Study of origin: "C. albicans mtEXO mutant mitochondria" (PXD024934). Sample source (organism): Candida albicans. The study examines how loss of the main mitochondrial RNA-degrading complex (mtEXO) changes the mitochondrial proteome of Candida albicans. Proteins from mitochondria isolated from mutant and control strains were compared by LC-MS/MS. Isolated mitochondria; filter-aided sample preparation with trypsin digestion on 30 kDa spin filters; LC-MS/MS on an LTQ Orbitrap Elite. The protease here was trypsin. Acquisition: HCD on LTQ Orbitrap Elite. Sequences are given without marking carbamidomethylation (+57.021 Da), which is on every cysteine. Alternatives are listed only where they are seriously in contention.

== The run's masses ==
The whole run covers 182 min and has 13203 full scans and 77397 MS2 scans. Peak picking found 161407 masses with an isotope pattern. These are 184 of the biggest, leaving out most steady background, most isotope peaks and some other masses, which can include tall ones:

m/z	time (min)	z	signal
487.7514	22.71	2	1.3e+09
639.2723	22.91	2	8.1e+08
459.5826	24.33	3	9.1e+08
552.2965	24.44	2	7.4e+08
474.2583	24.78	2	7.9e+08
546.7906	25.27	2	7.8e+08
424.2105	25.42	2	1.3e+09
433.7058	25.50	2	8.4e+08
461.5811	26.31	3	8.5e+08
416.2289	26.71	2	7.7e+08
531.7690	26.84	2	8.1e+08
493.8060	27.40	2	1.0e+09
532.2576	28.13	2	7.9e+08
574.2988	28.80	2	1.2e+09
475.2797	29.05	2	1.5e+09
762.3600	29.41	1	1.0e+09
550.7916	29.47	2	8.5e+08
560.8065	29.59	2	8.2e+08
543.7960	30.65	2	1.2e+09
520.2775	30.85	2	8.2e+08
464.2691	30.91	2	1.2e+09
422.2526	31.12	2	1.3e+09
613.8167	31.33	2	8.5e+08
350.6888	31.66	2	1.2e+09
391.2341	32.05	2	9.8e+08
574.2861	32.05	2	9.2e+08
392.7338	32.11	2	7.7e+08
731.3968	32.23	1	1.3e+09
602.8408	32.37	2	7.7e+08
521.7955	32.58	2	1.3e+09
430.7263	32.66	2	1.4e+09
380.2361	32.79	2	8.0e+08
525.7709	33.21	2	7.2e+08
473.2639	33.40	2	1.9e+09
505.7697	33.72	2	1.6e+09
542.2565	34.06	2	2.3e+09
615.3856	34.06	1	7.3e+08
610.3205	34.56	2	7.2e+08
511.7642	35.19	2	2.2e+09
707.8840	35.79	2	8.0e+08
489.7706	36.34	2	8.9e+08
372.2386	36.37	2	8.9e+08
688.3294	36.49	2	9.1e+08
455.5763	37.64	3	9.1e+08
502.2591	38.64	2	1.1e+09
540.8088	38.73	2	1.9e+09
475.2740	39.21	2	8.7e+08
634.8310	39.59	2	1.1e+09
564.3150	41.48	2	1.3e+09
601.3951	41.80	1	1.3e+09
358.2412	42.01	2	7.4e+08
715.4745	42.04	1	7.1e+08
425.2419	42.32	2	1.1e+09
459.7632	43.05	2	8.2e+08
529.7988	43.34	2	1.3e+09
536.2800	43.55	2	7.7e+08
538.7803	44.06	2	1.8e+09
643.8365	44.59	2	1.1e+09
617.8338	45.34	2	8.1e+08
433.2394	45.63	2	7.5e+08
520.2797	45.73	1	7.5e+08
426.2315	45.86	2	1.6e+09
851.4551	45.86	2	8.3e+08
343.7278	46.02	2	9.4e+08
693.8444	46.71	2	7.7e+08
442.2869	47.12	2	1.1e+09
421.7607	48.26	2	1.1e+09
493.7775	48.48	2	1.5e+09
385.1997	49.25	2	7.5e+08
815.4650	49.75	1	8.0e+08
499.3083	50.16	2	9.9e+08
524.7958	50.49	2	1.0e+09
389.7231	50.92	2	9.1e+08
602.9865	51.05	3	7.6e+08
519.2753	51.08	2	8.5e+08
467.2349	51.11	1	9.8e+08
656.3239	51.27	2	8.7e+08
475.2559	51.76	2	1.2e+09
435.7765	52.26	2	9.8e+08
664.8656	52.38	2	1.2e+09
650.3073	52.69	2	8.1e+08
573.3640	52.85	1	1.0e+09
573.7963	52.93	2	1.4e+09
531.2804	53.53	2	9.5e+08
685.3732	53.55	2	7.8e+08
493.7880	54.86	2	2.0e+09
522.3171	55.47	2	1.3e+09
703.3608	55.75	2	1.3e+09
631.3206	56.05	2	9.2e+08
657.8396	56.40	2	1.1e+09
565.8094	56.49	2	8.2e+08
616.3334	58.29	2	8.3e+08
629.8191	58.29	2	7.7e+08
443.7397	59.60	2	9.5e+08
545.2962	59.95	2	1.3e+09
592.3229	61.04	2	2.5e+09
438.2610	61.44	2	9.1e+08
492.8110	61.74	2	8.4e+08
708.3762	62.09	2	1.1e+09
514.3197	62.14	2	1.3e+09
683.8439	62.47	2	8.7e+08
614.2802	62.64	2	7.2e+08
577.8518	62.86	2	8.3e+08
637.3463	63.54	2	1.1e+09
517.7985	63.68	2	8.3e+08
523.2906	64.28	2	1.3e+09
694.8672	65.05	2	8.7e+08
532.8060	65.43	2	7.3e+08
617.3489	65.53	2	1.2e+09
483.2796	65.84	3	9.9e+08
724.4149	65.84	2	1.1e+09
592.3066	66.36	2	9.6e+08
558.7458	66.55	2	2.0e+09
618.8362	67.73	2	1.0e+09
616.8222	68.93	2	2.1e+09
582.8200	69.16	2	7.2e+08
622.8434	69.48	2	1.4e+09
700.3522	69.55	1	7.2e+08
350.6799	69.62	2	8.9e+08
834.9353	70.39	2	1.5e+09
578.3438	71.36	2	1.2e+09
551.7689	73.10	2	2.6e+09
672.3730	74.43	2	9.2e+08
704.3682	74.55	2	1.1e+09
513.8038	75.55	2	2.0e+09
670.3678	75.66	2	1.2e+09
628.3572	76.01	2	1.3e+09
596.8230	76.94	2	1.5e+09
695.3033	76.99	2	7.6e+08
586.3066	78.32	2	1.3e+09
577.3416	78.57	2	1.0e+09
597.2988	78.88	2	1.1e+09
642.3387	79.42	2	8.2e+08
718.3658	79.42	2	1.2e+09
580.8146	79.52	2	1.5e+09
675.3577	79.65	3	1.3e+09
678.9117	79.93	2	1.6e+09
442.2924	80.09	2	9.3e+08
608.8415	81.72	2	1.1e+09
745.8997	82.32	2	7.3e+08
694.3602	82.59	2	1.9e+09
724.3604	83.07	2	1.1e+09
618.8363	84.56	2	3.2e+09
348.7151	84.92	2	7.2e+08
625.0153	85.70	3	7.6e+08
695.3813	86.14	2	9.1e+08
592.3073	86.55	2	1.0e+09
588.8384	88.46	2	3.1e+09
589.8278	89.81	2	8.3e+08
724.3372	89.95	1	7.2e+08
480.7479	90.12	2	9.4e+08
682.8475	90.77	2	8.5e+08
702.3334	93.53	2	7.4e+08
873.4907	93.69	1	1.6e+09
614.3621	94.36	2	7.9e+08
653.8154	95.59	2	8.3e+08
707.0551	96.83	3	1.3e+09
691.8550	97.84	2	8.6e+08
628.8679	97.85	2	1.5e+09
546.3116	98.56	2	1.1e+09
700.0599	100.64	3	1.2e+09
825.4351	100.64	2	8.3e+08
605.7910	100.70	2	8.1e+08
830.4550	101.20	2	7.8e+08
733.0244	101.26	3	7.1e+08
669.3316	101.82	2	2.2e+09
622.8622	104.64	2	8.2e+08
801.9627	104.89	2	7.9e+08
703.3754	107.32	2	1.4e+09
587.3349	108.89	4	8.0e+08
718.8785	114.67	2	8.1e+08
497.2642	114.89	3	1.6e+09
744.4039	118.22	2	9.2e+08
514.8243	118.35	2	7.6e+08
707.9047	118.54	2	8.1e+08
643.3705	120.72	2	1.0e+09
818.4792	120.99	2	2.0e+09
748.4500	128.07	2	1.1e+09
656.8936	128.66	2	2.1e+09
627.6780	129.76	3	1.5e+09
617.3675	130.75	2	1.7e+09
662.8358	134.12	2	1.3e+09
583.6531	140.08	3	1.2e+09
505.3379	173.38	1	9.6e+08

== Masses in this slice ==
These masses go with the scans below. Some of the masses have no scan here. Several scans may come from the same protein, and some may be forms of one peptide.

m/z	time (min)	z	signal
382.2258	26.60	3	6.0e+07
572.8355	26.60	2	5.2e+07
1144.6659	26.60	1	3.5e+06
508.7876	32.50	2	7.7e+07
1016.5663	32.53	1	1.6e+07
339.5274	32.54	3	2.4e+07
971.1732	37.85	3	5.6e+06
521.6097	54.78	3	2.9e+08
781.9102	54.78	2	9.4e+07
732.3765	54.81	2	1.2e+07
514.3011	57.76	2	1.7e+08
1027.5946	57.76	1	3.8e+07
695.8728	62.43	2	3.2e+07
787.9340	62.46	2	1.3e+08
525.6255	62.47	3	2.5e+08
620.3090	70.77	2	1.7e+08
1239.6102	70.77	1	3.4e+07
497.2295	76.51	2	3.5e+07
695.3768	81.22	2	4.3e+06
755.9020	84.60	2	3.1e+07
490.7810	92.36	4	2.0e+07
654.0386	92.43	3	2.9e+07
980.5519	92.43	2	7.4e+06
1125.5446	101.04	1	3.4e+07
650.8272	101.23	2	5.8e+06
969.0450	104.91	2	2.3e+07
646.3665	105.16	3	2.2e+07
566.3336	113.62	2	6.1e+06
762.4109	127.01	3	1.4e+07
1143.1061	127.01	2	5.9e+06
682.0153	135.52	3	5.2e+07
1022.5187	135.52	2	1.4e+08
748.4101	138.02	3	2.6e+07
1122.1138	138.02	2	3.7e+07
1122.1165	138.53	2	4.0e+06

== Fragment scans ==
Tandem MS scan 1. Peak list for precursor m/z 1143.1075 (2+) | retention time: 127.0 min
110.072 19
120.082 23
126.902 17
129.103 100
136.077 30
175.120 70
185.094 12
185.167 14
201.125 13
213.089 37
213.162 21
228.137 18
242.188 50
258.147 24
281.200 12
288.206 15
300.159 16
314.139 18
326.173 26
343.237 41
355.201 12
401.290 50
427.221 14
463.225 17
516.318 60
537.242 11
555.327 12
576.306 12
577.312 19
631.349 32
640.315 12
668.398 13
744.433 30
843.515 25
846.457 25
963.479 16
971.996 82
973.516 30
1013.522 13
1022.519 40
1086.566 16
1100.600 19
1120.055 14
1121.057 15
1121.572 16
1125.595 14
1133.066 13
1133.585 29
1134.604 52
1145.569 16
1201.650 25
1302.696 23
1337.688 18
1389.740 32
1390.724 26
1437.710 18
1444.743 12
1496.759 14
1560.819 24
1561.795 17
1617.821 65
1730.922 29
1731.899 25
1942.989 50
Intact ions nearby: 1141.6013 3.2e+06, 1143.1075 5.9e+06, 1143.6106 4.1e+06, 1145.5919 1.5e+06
Peptide: IKTPDLGGNSTTQEVIDDIIR
Confidence: high
Source protein: homoisocitrate dehydrogenase (LYS12, Q5A9D9)
Peak assignments: 175.120 y1, 185.094 internal PD-CO, 185.167 internal VI-CO, 213.089 internal PD, 213.162 internal VI, 228.137 internal LGG, 242.188 b2, 288.206 y2, 314.139 internal TPD, 326.173 internal PDL, 343.237 b3, 401.290 y3, 427.221 internal TPDL, 516.318 y4, 631.349 y5, 668.398 b6, 744.433 y6, 963.479 y18-NH3++, 971.996 y18++, 1013.522 y19-H2O++, 1022.519 y19++, 1086.566 y20++, 1100.600 y9, 1134.604 parent-NH3++, 1201.650 y10, 1302.696 y11, 1389.740 y12, 1617.821 y15, 1730.922 y16, 1942.989 y18

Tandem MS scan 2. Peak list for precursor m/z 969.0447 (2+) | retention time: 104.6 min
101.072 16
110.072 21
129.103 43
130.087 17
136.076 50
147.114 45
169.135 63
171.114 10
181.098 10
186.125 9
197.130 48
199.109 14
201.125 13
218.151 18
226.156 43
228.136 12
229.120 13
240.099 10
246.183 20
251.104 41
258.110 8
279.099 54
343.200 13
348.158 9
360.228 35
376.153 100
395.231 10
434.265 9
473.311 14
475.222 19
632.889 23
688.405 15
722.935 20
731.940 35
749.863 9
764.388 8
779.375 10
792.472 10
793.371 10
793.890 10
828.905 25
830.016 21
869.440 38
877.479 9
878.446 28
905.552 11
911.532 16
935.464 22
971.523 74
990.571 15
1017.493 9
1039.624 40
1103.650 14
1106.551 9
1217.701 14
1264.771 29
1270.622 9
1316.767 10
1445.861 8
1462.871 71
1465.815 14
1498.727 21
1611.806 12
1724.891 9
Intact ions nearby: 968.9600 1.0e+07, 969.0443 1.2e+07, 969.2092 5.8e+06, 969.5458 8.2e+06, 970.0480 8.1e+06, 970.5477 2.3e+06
Peptide: DYPVPTPKPNELLINVK
Confidence: high
Source protein: a variant or close relative of Alcohol dehydrogenase 1 (ADH1, P43067)
Peak assignments: 129.103 y1-H2O, 130.087 y1-NH3, 136.076 Y immonium, 147.114 y1, 169.135 internal PV-CO, 171.114 internal PT-CO, 181.098 internal PT-H2O, 197.130 internal PV, 199.109 internal PT, 226.156 internal PK, 228.136 internal IN, 246.183 y2, 251.104 a2, 279.099 b2, 343.200 y3-NH3, 348.158 a3, 360.228 y3, 376.153 b3, 395.231 internal PVPT, 473.311 y4, 475.222 b4, 632.889 y11++, 722.935 y13-H2O++, 731.940 y13++, 911.532 y16++, 1039.624 y9, 1264.771 y11, 1462.871 y13

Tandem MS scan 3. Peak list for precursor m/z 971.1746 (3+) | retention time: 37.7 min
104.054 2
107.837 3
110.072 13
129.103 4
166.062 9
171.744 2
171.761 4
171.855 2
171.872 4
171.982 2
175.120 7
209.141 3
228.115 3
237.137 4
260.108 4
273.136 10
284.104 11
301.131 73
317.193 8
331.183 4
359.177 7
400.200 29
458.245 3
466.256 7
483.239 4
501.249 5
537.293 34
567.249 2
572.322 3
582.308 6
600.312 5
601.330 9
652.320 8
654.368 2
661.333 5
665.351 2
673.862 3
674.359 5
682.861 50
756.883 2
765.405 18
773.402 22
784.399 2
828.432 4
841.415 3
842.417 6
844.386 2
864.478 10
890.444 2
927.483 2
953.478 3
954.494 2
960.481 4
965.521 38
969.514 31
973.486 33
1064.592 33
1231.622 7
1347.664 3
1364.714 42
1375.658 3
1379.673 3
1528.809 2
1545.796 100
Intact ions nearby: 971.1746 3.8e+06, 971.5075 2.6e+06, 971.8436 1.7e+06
Peptide: unassigned

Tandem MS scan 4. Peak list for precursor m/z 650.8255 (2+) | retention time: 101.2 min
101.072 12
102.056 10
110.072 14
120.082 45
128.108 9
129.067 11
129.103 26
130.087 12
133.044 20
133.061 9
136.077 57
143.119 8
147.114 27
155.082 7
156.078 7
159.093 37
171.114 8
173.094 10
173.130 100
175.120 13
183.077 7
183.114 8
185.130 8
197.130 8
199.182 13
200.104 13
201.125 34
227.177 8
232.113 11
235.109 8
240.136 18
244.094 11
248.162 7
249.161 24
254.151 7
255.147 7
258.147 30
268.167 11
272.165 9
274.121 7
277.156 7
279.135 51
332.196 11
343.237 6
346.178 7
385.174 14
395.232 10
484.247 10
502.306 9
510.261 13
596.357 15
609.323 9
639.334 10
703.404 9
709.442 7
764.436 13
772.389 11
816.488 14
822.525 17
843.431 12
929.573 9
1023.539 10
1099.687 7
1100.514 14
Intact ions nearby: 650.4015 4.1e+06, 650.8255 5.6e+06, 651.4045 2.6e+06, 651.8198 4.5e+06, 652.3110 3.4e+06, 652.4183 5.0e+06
Peptide: SLGAEAYVDFTK
Confidence: high
Source protein: Alcohol dehydrogenase 1 (ADH1, P43067)
Peak assignments: 101.072 internal GA-CO, 102.056 E immonium, 120.082 F immonium, 129.067 internal GA, 129.103 y1-H2O, 130.087 y1-NH3, 136.077 Y immonium, 143.119 internal LG-CO, 147.114 y1, 171.114 internal LG, 173.130 a2, 183.114 b2-H2O, 201.125 b2, 235.109 internal AY, 240.136 b3-H2O, 248.162 y2, 258.147 b3, 395.232 y3, 510.261 y4, 609.323 y5, 772.389 y6, 843.431 y7

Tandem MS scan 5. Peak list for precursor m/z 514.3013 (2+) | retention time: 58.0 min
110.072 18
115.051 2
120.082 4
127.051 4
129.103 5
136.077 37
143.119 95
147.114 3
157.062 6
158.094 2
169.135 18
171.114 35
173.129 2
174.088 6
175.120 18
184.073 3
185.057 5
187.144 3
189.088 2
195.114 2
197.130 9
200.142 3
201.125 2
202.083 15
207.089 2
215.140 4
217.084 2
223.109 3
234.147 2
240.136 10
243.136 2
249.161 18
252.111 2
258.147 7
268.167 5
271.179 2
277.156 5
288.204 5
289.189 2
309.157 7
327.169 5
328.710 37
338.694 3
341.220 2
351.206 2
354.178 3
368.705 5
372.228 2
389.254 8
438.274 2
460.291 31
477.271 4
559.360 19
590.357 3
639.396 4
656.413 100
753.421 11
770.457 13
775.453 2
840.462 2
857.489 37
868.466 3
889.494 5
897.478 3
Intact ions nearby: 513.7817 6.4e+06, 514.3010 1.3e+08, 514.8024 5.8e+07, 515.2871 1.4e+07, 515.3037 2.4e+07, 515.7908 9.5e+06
Peptide: GISNPVATIR
Confidence: high
Source protein: homoisocitrate dehydrogenase (LYS12, Q5A9D9)
Peak assignments: 143.119 a2, 158.094 y1-NH3, 169.135 internal PV-CO, 171.114 b2, 173.129 internal IS-CO, 174.088 internal SN-CO, 175.120 y1, 184.073 internal SN-H2O, 187.144 internal TI-CO, 197.130 internal PV, 201.125 internal IS, 202.083 internal SN, 215.140 internal TI, 240.136 b3-H2O, 258.147 b3, 268.167 internal PVA, 271.179 y2-NH3, 288.204 y2, 328.710 y6++, 354.178 b4-H2O, 372.228 y3-NH3, 389.254 y3, 460.291 y4, 559.360 y5, 656.413 y6, 770.457 y7, 840.462 y8-NH3, 857.489 y8

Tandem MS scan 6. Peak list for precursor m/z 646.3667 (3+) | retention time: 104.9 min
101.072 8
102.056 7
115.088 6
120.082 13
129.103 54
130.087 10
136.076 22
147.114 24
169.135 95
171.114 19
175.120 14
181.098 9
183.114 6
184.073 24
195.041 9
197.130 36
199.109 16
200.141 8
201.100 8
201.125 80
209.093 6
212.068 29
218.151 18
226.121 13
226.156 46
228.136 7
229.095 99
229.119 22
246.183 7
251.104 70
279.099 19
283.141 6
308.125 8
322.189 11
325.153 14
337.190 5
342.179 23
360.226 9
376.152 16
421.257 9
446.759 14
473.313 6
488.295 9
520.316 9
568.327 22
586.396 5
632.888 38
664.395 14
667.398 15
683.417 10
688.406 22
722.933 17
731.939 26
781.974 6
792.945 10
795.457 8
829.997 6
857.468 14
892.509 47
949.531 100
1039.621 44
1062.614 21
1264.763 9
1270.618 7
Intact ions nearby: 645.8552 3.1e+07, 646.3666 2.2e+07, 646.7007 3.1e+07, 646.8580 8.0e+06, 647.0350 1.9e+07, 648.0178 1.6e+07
Same neutral mass as scan 2, at another charge and at about the same time. Shared peaks include scan 2's y1, y2, y3, y4, y9, y11, y11++ and y13++.
Peptide: DYPVPTPKPNELLINVK
Confidence: high
Source protein: a variant or close relative of Alcohol dehydrogenase 1 (ADH1, P43067)
Peak assignments: 102.056 E immonium, 129.103 y1-H2O, 130.087 y1-NH3, 136.076 Y immonium, 147.114 y1, 246.183 y2, 251.104 a2, 279.099 b2, 360.226 y3, 376.152 b3, 473.313 y4, 520.316 y9++, 586.396 y5, 632.888 y11++, 683.417 y12++, 722.933 y13-H2O++, 731.939 y13++, 829.997 y15++, 1039.621 y9, 1264.763 y11
Probable co-eluting peptide: NNLGPQVFVFR [z=2] - 175.120 y1, 229.095 b2, 322.189 y2, 342.179 b3, 421.257 y3, 568.327 y4, 667.398 y5, 795.457 y6, 892.509 y7, 949.531 y8, 1062.614 y9

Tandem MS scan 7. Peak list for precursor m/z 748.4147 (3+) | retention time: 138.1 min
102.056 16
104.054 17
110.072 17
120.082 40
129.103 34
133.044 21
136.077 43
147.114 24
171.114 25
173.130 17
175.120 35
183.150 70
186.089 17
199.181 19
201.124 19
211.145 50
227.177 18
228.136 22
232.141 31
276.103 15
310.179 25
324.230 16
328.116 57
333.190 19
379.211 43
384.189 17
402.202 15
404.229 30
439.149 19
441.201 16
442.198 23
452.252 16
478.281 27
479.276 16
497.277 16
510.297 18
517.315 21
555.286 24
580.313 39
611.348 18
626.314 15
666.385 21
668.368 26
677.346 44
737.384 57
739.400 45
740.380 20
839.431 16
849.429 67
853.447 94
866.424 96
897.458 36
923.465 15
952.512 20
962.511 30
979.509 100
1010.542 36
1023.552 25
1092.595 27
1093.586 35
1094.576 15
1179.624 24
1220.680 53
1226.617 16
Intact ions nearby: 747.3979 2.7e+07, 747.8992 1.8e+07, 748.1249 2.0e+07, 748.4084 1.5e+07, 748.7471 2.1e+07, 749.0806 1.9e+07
Peptide: IPAGTDLANVAPILCAGVTVYK
Confidence: high
Source protein: Alcohol dehydrogenase 1 (ADH1, P43067) (or a close relative)
Peak assignments: 129.103 y1-H2O, 133.044 C(cam) immonium, 136.077 Y immonium, 147.114 y1, 183.150 a2, 211.145 b2, 228.136 internal AGV, 310.179 y2, 324.230 internal PIL, 442.198 internal PAGTD, 510.297 y4, 555.286 b6, 666.385 y6, 668.368 b7, 739.400 b8, 853.447 b9, 897.458 y8, 952.512 b10, 1010.542 y9, 1023.552 b11, 1220.680 y11
Probable co-eluting peptide: LSLHEPYTVEGVEPDDLMLTACLAASR [z=4] - 175.120 y1, 201.124 b2, 333.190 y3, 404.229 y4, 517.315 y5, 580.313 b5, 677.346 y6, 849.429 y8, 962.511 y9, 1226.617 b11

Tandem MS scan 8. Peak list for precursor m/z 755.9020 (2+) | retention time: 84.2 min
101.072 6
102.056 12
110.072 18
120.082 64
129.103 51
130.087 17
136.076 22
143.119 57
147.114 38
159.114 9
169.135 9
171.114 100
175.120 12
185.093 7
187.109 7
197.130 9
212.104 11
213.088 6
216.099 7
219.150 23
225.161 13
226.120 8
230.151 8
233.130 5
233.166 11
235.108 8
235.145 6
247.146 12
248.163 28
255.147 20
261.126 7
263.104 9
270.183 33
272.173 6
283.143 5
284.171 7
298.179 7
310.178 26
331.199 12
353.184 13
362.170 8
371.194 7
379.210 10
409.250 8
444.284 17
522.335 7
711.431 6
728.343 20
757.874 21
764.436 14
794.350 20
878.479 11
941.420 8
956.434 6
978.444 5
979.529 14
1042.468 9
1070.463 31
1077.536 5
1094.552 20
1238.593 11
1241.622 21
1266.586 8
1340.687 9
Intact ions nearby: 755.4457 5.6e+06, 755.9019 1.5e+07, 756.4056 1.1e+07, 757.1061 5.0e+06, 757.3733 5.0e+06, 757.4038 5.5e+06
Peptide: AVVFDTNGGQLVYK
Confidence: high
Source protein: Alcohol dehydrogenase 1 (ADH1, P43067)
Peak assignments: 101.072 Q immonium, 120.082 F immonium, 129.103 y1-H2O, 130.087 y1-NH3, 136.076 Y immonium, 143.119 a2, 147.114 y1, 171.114 b2, 216.099 internal TN, 219.150 internal VF-CO, 235.108 internal FD-CO, 247.146 internal VF, 263.104 internal FD, 270.183 b3, 310.178 y2, 362.170 internal VFD, 409.250 y3, 522.335 y4, 764.436 y7, 878.479 y8, 979.529 y9, 1077.536 y10-NH3, 1094.552 y10, 1241.622 y11, 1340.687 y12

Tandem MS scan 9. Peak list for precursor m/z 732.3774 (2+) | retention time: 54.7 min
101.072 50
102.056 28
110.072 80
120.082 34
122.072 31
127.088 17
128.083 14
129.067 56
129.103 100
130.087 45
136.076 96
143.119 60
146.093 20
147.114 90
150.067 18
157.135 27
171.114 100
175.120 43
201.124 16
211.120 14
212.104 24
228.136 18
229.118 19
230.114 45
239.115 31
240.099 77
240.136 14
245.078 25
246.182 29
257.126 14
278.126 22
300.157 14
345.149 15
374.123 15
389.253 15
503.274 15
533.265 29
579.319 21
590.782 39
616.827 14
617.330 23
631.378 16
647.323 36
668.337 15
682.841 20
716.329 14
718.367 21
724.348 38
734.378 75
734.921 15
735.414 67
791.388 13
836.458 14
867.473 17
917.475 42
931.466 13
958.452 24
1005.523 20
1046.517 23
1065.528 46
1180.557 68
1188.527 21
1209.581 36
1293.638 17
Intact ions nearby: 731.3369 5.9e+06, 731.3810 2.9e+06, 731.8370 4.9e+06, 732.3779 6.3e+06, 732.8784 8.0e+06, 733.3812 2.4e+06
Peptide: VAIDGGDEKGEFVK
Confidence: high
Source protein: Alcohol dehydrogenase 1 (ADH1, P43067)
Peak assignments: 102.056 E immonium, 120.082 F immonium, 129.103 y1-H2O, 130.087 y1-NH3, 143.119 a2, 147.114 y1, 171.114 b2, 246.182 y2, 300.157 internal AID, 533.265 y10++, 579.319 y5, 590.782 y11++, 647.323 y12++, 682.841 y13++, 836.458 y7, 1065.528 y10, 1180.557 y11, 1293.638 y12

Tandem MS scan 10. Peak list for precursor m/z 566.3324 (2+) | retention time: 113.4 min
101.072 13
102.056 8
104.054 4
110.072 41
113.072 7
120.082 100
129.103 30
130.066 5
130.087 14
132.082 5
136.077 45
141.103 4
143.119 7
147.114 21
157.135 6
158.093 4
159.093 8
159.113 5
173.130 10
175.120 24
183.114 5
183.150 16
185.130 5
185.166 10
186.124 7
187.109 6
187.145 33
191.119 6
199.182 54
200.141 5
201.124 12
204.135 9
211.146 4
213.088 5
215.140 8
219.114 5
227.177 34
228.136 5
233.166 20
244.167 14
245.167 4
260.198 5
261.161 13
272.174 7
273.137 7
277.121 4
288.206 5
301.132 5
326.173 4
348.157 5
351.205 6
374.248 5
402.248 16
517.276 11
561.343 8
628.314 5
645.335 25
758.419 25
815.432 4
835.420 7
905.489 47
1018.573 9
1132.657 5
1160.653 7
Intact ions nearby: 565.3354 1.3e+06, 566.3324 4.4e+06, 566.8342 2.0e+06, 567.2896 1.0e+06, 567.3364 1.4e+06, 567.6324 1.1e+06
Peptide: ILFLQDLNR
Confidence: high
Source protein: J domain-containing protein (FOB64_005439, A0A8H6BX46)
Peak assignments: 101.072 Q immonium, 120.082 F immonium, 158.093 y1-NH3, 175.120 y1, 199.182 a2, 200.141 internal LN-CO, 227.177 b2, 228.136 internal LN, 233.166 internal LF-CO, 261.161 internal LF, 374.248 b3, 402.248 y3, 517.276 y4, 628.314 y5-NH3, 645.335 y5, 758.419 y6, 905.489 y7, 1018.573 y8

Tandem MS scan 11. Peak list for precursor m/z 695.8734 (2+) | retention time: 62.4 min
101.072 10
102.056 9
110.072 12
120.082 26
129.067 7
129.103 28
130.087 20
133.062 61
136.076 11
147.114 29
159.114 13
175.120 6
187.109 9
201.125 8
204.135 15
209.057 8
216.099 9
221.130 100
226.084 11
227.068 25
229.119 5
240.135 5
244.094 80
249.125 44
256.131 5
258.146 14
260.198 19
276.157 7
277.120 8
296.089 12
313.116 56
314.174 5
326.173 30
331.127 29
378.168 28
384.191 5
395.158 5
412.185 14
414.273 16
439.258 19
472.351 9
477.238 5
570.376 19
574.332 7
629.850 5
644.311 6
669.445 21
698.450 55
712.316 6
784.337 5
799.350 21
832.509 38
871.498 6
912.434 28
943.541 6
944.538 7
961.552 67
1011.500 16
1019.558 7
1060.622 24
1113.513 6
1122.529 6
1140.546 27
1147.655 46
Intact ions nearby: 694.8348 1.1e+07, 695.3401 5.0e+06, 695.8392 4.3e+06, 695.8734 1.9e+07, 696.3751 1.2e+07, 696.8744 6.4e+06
Peptide: DQSVEYVRPLGK
Confidence: high
Source protein: Alcohol dehydrogenase 1 (ADH1, P43067)
Peak assignments: 101.072 Q immonium, 102.056 E immonium, 129.103 y1-H2O, 130.087 y1-NH3, 136.076 Y immonium, 147.114 y1, 187.109 y2-NH3, 201.125 internal VE-CO, 204.135 y2, 216.099 a2, 226.084 b2-H2O, 227.068 b2-NH3, 229.119 internal VE, 244.094 b2, 313.116 b3-H2O, 331.127 b3, 412.185 b4-H2O, 414.273 y4, 570.376 y5, 574.332 y10++, 629.850 y11-NH3++, 669.445 y6, 832.509 y7, 943.541 y8-H2O, 944.538 y8-H2O iso1, 961.552 y8, 1060.622 y9, 1147.655 y10

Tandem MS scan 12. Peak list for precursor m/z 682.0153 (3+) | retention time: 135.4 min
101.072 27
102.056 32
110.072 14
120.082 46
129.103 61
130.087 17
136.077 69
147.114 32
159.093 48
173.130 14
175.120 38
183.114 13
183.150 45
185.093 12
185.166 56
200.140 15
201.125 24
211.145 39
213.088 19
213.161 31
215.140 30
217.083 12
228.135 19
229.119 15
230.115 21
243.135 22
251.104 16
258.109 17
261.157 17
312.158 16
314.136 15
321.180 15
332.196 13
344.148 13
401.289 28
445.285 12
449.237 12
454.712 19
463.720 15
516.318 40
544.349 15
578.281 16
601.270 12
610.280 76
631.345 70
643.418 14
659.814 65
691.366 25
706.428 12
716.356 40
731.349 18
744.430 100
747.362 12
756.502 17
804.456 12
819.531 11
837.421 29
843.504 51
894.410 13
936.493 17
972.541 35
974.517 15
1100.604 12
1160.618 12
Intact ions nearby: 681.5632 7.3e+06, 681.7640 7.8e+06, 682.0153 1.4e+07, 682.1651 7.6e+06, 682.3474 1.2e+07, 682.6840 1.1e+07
Against scan 1, this peptide measures about 241.18 Da lighter. The peaks in common include scan 1's y1, y3, y4, y5, y6 and y9.
Peptide: TPDLGGNSTTQEVIDDIIR
Confidence: high
Source protein: homoisocitrate dehydrogenase (LYS12, Q5A9D9)
Peak assignments: 101.072 Q immonium, 102.056 E immonium, 175.120 y1, 228.135 internal LGG, 314.136 b3, 344.148 internal IDD, 401.289 y3, 516.318 y4, 631.345 y5, 744.430 y6, 843.504 y7, 972.541 y8, 1100.604 y9
Probable co-eluting peptide: IVTDKELTNCLLVVLANK [z=3] - 147.114 y1, 213.161 b2, 261.157 y2, 332.196 y3, 544.349 y5, 643.418 y6, 756.502 y7

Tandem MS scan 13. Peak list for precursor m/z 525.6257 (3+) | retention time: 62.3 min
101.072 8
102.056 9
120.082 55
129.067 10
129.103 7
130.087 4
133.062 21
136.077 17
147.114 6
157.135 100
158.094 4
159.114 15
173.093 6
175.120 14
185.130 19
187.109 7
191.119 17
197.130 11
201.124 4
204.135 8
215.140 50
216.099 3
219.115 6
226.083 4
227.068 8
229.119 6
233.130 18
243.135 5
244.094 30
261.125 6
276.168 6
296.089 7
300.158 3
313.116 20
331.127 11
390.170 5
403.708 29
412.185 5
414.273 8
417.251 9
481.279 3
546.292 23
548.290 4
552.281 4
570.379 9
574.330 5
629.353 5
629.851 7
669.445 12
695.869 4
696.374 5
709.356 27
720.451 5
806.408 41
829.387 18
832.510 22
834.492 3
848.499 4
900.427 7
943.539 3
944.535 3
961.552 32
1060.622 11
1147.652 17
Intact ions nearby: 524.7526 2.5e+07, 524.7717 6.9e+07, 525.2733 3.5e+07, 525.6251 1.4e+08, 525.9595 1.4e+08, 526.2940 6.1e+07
Relative to scan 11, this peptide measures about 184.12 Da heavier. Recurring here: scan 11's y4, y5, y6, y7, y8, y9, y10 and y10++.
Peptide: AIDQSVEYVRPLGK
Confidence: high
Source protein: Alcohol dehydrogenase 1 (ADH1, P43067)
Peak assignments: 101.072 Q immonium, 102.056 E immonium, 129.103 y1-H2O, 130.087 y1-NH3, 136.077 Y immonium, 147.114 y1, 157.135 a2, 159.114 y3++, 185.130 b2, 187.109 y2-NH3, 204.135 y2, 300.158 b3, 313.116 internal DQS-H2O, 331.127 internal DQS, 414.273 y4, 481.279 y8++, 548.290 internal EYVR, 570.379 y5, 574.330 y10++, 629.353 y11-H2O++, 629.851 y11-NH3++, 669.445 y6, 695.869 y12++, 696.374 y12++ iso1, 832.510 y7, 943.539 y8-H2O, 944.535 y8-H2O iso1, 961.552 y8, 1060.622 y9, 1147.652 y10
Probable co-eluting peptide: EIPYELER [z=2] - 175.120 y1, 243.135 b2, 417.251 y3, 546.292 y4, 709.356 y5, 806.408 y6

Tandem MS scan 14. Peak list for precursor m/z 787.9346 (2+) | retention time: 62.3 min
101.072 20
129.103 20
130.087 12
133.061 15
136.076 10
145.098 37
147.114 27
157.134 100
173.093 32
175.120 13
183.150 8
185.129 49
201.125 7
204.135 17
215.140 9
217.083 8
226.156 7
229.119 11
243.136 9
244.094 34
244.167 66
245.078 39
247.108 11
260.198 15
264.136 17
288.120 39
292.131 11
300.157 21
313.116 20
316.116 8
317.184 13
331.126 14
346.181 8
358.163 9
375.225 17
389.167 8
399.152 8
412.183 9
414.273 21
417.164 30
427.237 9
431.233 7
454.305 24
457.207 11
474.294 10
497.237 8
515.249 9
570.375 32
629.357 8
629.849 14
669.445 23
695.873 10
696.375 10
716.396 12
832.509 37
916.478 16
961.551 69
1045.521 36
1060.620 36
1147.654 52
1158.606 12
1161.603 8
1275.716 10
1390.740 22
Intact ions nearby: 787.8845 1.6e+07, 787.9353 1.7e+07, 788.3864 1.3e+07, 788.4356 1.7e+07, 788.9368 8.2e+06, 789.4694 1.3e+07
The same neutral mass as scan 13, in a different charge state and at about the same time. The peaks in common include scan 13's y4, y5, y6, y7, y8, y9, y10 and y12++.
Peptide: AIDQSVEYVRPLGK
Confidence: high
Source protein: Alcohol dehydrogenase 1 (ADH1, P43067)
Peak assignments: 101.072 Q immonium, 129.103 y1-H2O, 130.087 y1-NH3, 136.076 Y immonium, 147.114 y1, 157.134 a2, 185.129 b2, 201.125 internal ID-CO, 204.135 y2, 229.119 internal ID, 244.094 internal DQ, 300.157 b3, 313.116 internal DQS-H2O, 331.126 internal DQS, 414.273 y4, 497.237 b5-H2O, 515.249 b5, 570.375 y5, 629.357 y11-H2O++, 629.849 y11-NH3++, 669.445 y6, 695.873 y12++, 696.375 y12++ iso1, 832.509 y7, 961.551 y8, 1060.620 y9, 1147.654 y10, 1161.603 b10, 1275.716 y11, 1390.740 y12
Probable co-eluting peptide: TADEIEEANQVDIK [z=2] - 173.093 b2, 260.198 y2, 288.120 b3, 375.225 y3, 417.164 b4, 474.294 y4, 716.396 y6, 916.478 y8, 1045.521 y9, 1158.606 y10

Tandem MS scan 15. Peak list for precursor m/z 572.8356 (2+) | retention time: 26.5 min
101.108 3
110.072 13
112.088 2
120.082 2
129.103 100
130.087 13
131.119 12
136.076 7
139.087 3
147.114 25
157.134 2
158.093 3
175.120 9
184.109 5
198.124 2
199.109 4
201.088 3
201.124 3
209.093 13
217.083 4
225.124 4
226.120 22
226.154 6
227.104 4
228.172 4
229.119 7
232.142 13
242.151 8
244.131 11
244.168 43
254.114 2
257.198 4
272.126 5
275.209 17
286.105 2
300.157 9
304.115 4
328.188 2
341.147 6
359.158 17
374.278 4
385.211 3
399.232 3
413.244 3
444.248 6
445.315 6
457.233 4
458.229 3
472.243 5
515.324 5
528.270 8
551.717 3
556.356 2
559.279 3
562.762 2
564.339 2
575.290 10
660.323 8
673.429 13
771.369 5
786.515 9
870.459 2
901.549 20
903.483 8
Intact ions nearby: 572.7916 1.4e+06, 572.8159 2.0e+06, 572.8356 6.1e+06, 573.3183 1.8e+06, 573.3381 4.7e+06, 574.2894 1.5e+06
Peptide: DKDIVEAVKK
Confidence: high
Source protein: Alcohol dehydrogenase 1 (ADH1, P43067)
Peak assignments: 101.108 K immonium, 129.103 y1-H2O, 130.087 y1-NH3, 147.114 y1, 226.120 b2-H2O, 227.104 b2-NH3, 244.131 b2, 257.198 y2-H2O, 275.209 y2, 300.157 internal VEA, 328.188 internal DIV, 341.147 b3-H2O, 359.158 b3, 374.278 y3, 413.244 internal IVEA, 444.248 a4, 445.315 y4, 457.233 internal DIVE, 472.243 b4, 515.324 y9++, 673.429 y6, 786.515 y7, 870.459 b8, 901.549 y8

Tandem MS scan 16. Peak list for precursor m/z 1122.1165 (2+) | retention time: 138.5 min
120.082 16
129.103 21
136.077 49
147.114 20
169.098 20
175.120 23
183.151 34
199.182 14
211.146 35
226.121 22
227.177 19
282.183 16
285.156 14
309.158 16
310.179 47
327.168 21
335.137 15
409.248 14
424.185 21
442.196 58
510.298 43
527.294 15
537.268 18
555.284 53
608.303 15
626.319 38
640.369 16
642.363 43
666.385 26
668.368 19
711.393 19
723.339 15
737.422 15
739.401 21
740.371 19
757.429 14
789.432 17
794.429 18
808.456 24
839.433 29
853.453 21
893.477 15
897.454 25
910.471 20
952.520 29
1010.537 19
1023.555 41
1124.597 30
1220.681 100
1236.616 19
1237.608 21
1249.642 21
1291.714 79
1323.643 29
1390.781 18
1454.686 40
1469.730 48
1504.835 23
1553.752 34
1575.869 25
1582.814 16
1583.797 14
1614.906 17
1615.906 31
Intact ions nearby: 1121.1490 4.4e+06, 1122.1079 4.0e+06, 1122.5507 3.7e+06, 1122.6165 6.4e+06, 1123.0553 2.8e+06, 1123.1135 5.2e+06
The same neutral mass as scan 7, in a different charge state and at about the same time. Recurring here: that scan's b11, y1, y2, y4, y6, y8, y9 and y11.
Peptide: IPAGTDLANVAPILCAGVTVYK
Confidence: high
Source protein: Alcohol dehydrogenase 1 (ADH1, P43067) (or a close relative)
Peak assignments: 129.103 y1-H2O, 136.077 Y immonium, 147.114 y1, 169.098 internal PA, 183.151 a2, 199.182 internal IL-CO, 211.146 b2, 226.121 internal PAG, 227.177 internal IL, 282.183 b3, 285.156 internal ANV, 310.179 y2, 327.168 internal PAGT, 409.248 y3, 442.196 internal PAGTD, 510.298 y4, 537.268 b6-H2O, 555.284 b6, 640.369 a7, 666.385 y6, 668.368 b7, 737.422 y7, 739.401 b8, 853.453 b9, 893.477 y17-H2O++, 897.454 y8, 952.520 b10, 1010.537 y9, 1023.555 b11, 1220.681 y11, 1291.714 y12, 1390.781 y13, 1504.835 y14, 1575.869 y15

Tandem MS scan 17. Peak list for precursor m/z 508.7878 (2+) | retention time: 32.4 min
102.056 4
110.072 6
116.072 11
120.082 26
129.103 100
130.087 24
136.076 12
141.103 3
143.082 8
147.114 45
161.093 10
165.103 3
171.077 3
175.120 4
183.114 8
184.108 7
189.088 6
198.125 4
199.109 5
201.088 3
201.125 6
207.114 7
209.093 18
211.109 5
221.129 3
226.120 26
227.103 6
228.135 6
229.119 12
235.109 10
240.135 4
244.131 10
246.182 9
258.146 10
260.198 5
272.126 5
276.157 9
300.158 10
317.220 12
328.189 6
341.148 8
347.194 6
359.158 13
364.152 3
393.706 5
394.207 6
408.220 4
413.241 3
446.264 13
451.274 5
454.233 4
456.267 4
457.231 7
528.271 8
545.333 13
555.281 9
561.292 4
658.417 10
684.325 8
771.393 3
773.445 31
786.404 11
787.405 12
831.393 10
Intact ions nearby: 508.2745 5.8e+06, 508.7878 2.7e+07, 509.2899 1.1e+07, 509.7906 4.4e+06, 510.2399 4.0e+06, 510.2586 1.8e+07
Compared with scan 15, the neutral mass is about 128.10 Da lighter. Recurring here: scan 15's b2, b3 and y1. Shifted by that mass: that scan's y3 to 246.182 (y2 here), y4 to 317.220 (y3 here), y6 to 545.333 (y5 here), y7 to 658.417 (y6 here), y8 to 773.445 (y7 here).
Peptide: DKDIVEAVK
Confidence: high
Source protein: Alcohol dehydrogenase 1 (ADH1, P43067)
Peak assignments: 102.056 E immonium, 129.103 y1-H2O, 130.087 y1-NH3, 147.114 y1, 226.120 b2-H2O, 227.103 b2-NH3, 244.131 b2, 246.182 y2, 300.158 internal VEA, 317.220 y3, 328.189 internal DIV, 341.148 b3-H2O, 359.158 b3, 413.241 internal IVEA, 446.264 y4, 451.274 y8++, 454.233 b4-H2O, 457.231 internal DIVE, 545.333 y5, 658.417 y6, 771.393 b7, 773.445 y7

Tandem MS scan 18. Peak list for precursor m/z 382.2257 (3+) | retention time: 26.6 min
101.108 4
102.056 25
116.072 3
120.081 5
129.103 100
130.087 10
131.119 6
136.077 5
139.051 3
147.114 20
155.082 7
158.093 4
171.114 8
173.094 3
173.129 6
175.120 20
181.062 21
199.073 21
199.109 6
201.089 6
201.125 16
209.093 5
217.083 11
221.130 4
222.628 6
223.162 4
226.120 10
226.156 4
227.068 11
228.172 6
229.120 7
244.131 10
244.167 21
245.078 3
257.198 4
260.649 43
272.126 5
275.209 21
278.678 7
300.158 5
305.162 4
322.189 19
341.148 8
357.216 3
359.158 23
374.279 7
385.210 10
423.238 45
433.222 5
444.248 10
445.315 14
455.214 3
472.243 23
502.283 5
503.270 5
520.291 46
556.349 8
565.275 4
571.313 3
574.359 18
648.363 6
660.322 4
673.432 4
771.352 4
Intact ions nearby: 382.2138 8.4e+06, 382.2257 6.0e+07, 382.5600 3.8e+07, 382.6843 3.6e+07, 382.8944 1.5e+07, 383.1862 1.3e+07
The same neutral mass as scan 15, in a different charge state and at about the same time. Recurring here: scan 15's b2, b3, b4, y1, y2, y3, y4 and y6.
Peptide: DKDIVEAVKK
Confidence: high
Source protein: Alcohol dehydrogenase 1 (ADH1, P43067)
Peak assignments: 101.108 K immonium, 102.056 E immonium, 129.103 y1-H2O, 130.087 y1-NH3, 147.114 y1, 223.162 y4++, 226.120 b2-H2O, 244.131 b2, 257.198 y2-H2O, 275.209 y2, 278.678 y5-H2O++, 300.158 internal VEA, 341.148 b3-H2O, 357.216 internal KDI, 359.158 b3, 374.279 y3, 444.248 a4, 445.315 y4, 455.214 b4-NH3, 472.243 b4, 556.349 y5-H2O, 571.313 b5, 574.359 y5, 673.432 y6

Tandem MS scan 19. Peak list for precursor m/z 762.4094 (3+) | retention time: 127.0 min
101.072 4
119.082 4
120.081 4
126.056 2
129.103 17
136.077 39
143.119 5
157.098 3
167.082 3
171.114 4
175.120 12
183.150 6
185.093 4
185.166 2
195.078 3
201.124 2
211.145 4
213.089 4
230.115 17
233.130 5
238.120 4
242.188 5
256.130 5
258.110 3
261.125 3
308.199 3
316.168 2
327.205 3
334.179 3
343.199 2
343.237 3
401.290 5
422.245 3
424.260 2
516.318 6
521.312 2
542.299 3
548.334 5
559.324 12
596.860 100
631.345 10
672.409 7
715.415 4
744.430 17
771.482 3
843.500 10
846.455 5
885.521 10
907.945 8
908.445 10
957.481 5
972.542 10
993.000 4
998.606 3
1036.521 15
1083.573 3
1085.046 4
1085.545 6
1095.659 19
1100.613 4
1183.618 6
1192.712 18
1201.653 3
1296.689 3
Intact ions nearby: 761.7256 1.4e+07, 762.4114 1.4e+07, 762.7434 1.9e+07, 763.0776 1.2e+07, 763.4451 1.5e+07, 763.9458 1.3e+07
The same neutral mass as scan 1, at another charge and at about the same time. Recurring here: that scan's b2, b3, y1, y3, y4, y5, y6 and y10.
Peptide: IKTPDLGGNSTTQEVIDDIIR
Confidence: high
Source protein: homoisocitrate dehydrogenase (LYS12, Q5A9D9)
Peak assignments: 101.072 Q immonium, 175.120 y1, 242.188 b2, 343.237 b3, 401.290 y3, 516.318 y4, 631.345 y5, 744.430 y6, 843.500 y7, 972.542 y8, 1083.573 y9-NH3, 1201.653 y10

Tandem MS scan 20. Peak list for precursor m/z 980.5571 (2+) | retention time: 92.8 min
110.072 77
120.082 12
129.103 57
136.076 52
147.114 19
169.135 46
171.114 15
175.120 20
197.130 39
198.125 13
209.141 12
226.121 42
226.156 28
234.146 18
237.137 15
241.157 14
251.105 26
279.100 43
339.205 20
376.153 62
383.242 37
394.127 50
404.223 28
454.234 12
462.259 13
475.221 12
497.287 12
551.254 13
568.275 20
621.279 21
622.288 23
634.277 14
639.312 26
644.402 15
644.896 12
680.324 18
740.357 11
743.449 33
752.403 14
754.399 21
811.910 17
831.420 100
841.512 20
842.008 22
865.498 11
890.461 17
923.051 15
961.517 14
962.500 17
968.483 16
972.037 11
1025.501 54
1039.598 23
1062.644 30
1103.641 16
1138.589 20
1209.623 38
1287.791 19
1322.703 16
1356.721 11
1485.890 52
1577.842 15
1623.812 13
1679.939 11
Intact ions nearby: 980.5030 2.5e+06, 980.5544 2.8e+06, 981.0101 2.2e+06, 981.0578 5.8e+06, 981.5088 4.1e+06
Peptide: DYPVPTPKPNELLIHVK
Confidence: high
Source protein: Alcohol dehydrogenase 1 (ADH1, P43067)
Peak assignments: 110.072 H immonium, 129.103 y1-H2O, 136.076 Y immonium, 147.114 y1, 251.105 a2, 279.100 b2, 376.153 b3, 383.242 y3, 454.234 internal PNEL, 475.221 b4, 644.402 y11++, 743.449 y13++, 841.512 y15++, 842.008 y15++ iso1, 923.051 y16++, 972.037 parent-NH3++, 1062.644 y9, 1287.791 y11, 1485.890 y13

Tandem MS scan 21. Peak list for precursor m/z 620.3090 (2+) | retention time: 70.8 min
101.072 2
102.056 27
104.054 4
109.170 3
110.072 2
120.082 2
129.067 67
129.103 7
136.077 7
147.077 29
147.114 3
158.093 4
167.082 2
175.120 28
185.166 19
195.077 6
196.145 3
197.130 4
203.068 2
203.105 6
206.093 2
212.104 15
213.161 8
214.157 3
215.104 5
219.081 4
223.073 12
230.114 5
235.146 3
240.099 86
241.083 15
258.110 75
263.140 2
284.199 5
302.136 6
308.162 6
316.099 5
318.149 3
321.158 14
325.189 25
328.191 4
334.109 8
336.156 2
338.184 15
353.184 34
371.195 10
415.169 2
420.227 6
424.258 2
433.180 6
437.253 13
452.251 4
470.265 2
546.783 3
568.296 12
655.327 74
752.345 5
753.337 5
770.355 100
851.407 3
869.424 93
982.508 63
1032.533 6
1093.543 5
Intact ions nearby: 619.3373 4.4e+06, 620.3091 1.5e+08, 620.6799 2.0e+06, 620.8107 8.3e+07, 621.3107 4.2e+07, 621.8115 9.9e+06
Peptide: EQIVDSMVYR
Confidence: high
Source protein: homoisocitrate dehydrogenase (LYS12, Q5A9D9)
Peak assignments: 101.072 Q immonium, 102.056 a1, 104.054 M immonium, 136.077 Y immonium, 158.093 y1-NH3, 175.120 y1, 185.166 internal IV-CO, 203.068 internal DS, 213.161 internal IV, 215.104 internal VD, 219.081 internal SM, 230.114 a2, 235.146 internal VY-CO, 240.099 b2-H2O, 241.083 b2-NH3, 258.110 b2, 263.140 internal VY, 302.136 internal VDS, 316.099 internal DSM-H2O, 318.149 internal SMV, 321.158 y2-NH3, 328.191 internal IVD, 334.109 internal DSM, 338.184 y2, 353.184 b3-H2O, 371.195 b3, 420.227 y3-NH3, 433.180 internal VDSM, 437.253 y3, 452.251 b4-H2O, 470.265 b4, 546.783 y9-H2O++, 568.296 y4, 655.327 y5, 752.345 y6-H2O, 770.355 y6, 851.407 y7-H2O, 869.424 y7, 982.508 y8, 1093.543 y9-NH3

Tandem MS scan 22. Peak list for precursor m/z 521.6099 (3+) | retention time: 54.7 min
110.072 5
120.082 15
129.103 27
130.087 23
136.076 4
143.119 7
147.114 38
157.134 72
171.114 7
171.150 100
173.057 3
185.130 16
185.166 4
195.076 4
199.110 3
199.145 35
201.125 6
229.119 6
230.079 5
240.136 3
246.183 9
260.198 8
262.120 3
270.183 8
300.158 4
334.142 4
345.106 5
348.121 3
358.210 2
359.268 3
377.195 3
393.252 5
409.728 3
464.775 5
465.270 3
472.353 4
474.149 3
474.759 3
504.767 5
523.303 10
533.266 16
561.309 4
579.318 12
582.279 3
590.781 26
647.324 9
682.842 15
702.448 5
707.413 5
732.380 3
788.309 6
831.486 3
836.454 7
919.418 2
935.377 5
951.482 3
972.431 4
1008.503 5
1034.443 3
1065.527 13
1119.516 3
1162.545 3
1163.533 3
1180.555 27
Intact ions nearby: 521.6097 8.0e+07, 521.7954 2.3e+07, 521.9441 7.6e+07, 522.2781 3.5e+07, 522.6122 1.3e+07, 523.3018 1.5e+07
Compared with scan 9, this peptide measures about 99.07 Da heavier. The two peak together, so the shorter may have broken off the longer in the ion source. Recurring here: that scan's y5, y7, y10, y10++, y11, y11++, y12++ and y13++. Moved by the same mass: that scan's b2 to 270.183 (b3 here).
Peptide: VVAIDGGDEKGEFVK
Confidence: high
Source protein: Alcohol dehydrogenase 1 (ADH1, P43067)
Peak assignments: 120.082 F immonium, 129.103 y1-H2O, 130.087 y1-NH3, 143.119 internal VA-CO, 147.114 y1, 157.134 internal AI-CO, 171.114 internal VA, 171.150 a2, 173.057 internal DG, 185.130 internal AI, 199.145 b2, 201.125 internal ID-CO, 229.119 internal ID, 230.079 internal DGG, 246.183 y2, 270.183 b3, 300.158 internal AID, 334.142 internal GEF, 345.106 internal DGGD, 393.252 y3, 409.728 y7-H2O++, 533.266 y10++, 561.309 y5-H2O, 579.318 y5, 590.781 y11++, 647.324 y12++, 682.842 y13++, 707.413 y6, 732.380 y14++, 836.454 y7, 951.482 y8, 1008.503 y9, 1065.527 y10, 1162.545 y11-H2O, 1163.533 y11-NH3, 1180.555 y11

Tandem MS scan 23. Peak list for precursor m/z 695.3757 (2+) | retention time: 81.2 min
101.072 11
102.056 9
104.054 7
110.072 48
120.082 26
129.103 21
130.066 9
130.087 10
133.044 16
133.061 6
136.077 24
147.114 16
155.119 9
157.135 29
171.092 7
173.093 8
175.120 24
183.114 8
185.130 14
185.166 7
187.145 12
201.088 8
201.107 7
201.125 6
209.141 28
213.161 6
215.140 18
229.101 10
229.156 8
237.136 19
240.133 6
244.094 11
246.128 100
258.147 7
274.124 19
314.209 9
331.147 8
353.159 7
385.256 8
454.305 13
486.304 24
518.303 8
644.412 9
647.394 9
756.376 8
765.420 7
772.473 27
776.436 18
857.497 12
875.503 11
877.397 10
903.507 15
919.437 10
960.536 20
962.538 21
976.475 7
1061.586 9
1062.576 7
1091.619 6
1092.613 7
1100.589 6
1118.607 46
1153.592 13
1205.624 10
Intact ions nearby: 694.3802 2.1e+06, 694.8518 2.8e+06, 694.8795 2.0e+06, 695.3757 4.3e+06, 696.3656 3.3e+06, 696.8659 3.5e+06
Compared with scan 14, the neutral mass is about 185.12 Da lighter. Recurring here: scan 14's b2. Shifted by that mass: scan 14's y4 to 229.156 (y2 here), y5 to 385.256 (y3 here), y7 to 647.394 (y5 here), y8 to 776.436 (y6 here), y9 to 875.503 (y7 here).
Peptide: AIDQSVEYVRPL
Confidence: fairly high
Source protein: Alcohol dehydrogenase 1 (ADH1, P43067)
Peak assignments: 101.072 Q immonium, 102.056 E immonium, 136.077 Y immonium, 157.135 a2, 185.130 b2, 229.156 y2, 385.256 y3, 647.394 y5, 776.436 y6, 857.497 y7-H2O, 875.503 y7, 962.538 y8, 1205.624 y10

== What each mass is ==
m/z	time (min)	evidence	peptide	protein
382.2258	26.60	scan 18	DKDIVEAVKK	ADH1
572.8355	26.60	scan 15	DKDIVEAVKK	ADH1
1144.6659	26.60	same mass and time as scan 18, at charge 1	DKDIVEAVKK	ADH1
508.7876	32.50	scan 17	DKDIVEAVK	ADH1
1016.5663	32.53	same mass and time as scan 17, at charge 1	DKDIVEAVK	ADH1
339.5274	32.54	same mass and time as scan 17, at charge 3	DKDIVEAVK	ADH1
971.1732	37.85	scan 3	unlabelled	-
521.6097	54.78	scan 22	VVAIDGGDEKGEFVK	ADH1
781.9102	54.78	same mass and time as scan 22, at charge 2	VVAIDGGDEKGEFVK	ADH1
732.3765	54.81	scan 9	VAIDGGDEKGEFVK	ADH1
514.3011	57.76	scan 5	GISNPVATIR	LYS12
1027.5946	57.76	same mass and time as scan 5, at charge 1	GISNPVATIR	LYS12
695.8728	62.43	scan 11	DQSVEYVRPLGK	ADH1
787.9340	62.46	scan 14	AIDQSVEYVRPLGK	ADH1
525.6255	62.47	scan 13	AIDQSVEYVRPLGK	ADH1
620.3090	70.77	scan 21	EQIVDSMVYR	LYS12
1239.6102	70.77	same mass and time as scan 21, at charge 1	EQIVDSMVYR	LYS12
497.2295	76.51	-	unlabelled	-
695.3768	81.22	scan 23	AIDQSVEYVRPL	ADH1
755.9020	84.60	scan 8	AVVFDTNGGQLVYK	ADH1
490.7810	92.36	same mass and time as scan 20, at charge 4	DYPVPTPKPNELLIHVK	ADH1
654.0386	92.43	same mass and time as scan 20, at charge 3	DYPVPTPKPNELLIHVK	ADH1
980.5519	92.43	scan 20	DYPVPTPKPNELLIHVK	ADH1
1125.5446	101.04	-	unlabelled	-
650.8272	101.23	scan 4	SLGAEAYVDFTK	ADH1
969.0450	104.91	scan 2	DYPVPTPKPNELLINVK	a variant or close relative of ADH1
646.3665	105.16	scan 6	DYPVPTPKPNELLINVK	a variant or close relative of ADH1
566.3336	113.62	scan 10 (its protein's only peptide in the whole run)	ILFLQDLNR	J domain-containing protein (A0A8H6BX46) (rests on one peptide)
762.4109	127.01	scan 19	IKTPDLGGNSTTQEVIDDIIR	LYS12
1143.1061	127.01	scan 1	IKTPDLGGNSTTQEVIDDIIR	LYS12
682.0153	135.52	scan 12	TPDLGGNSTTQEVIDDIIR	LYS12
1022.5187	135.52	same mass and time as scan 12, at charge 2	TPDLGGNSTTQEVIDDIIR	LYS12
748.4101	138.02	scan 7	IPAGTDLANVAPILCAGVTVYK	ADH1 (or a close relative)
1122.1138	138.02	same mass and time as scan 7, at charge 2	IPAGTDLANVAPILCAGVTVYK	ADH1 (or a close relative)
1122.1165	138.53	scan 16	IPAGTDLANVAPILCAGVTVYK	ADH1 (or a close relative)

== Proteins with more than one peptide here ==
- Scans 1, 5, 12, 19 and 21: 4 peptides of homoisocitrate dehydrogenase (LYS12, Q5A9D9). These scans cover residues 244-253, 314-323 and 354-374 of its 376 residues.
- Scans 2, 4, 6, 7, 8, 9, 11, 13, 14, 15, 16, 17, 18, 20, 22 and 23: 12 peptides of Alcohol dehydrogenase 1 (ADH1, P43067) or of its close relatives.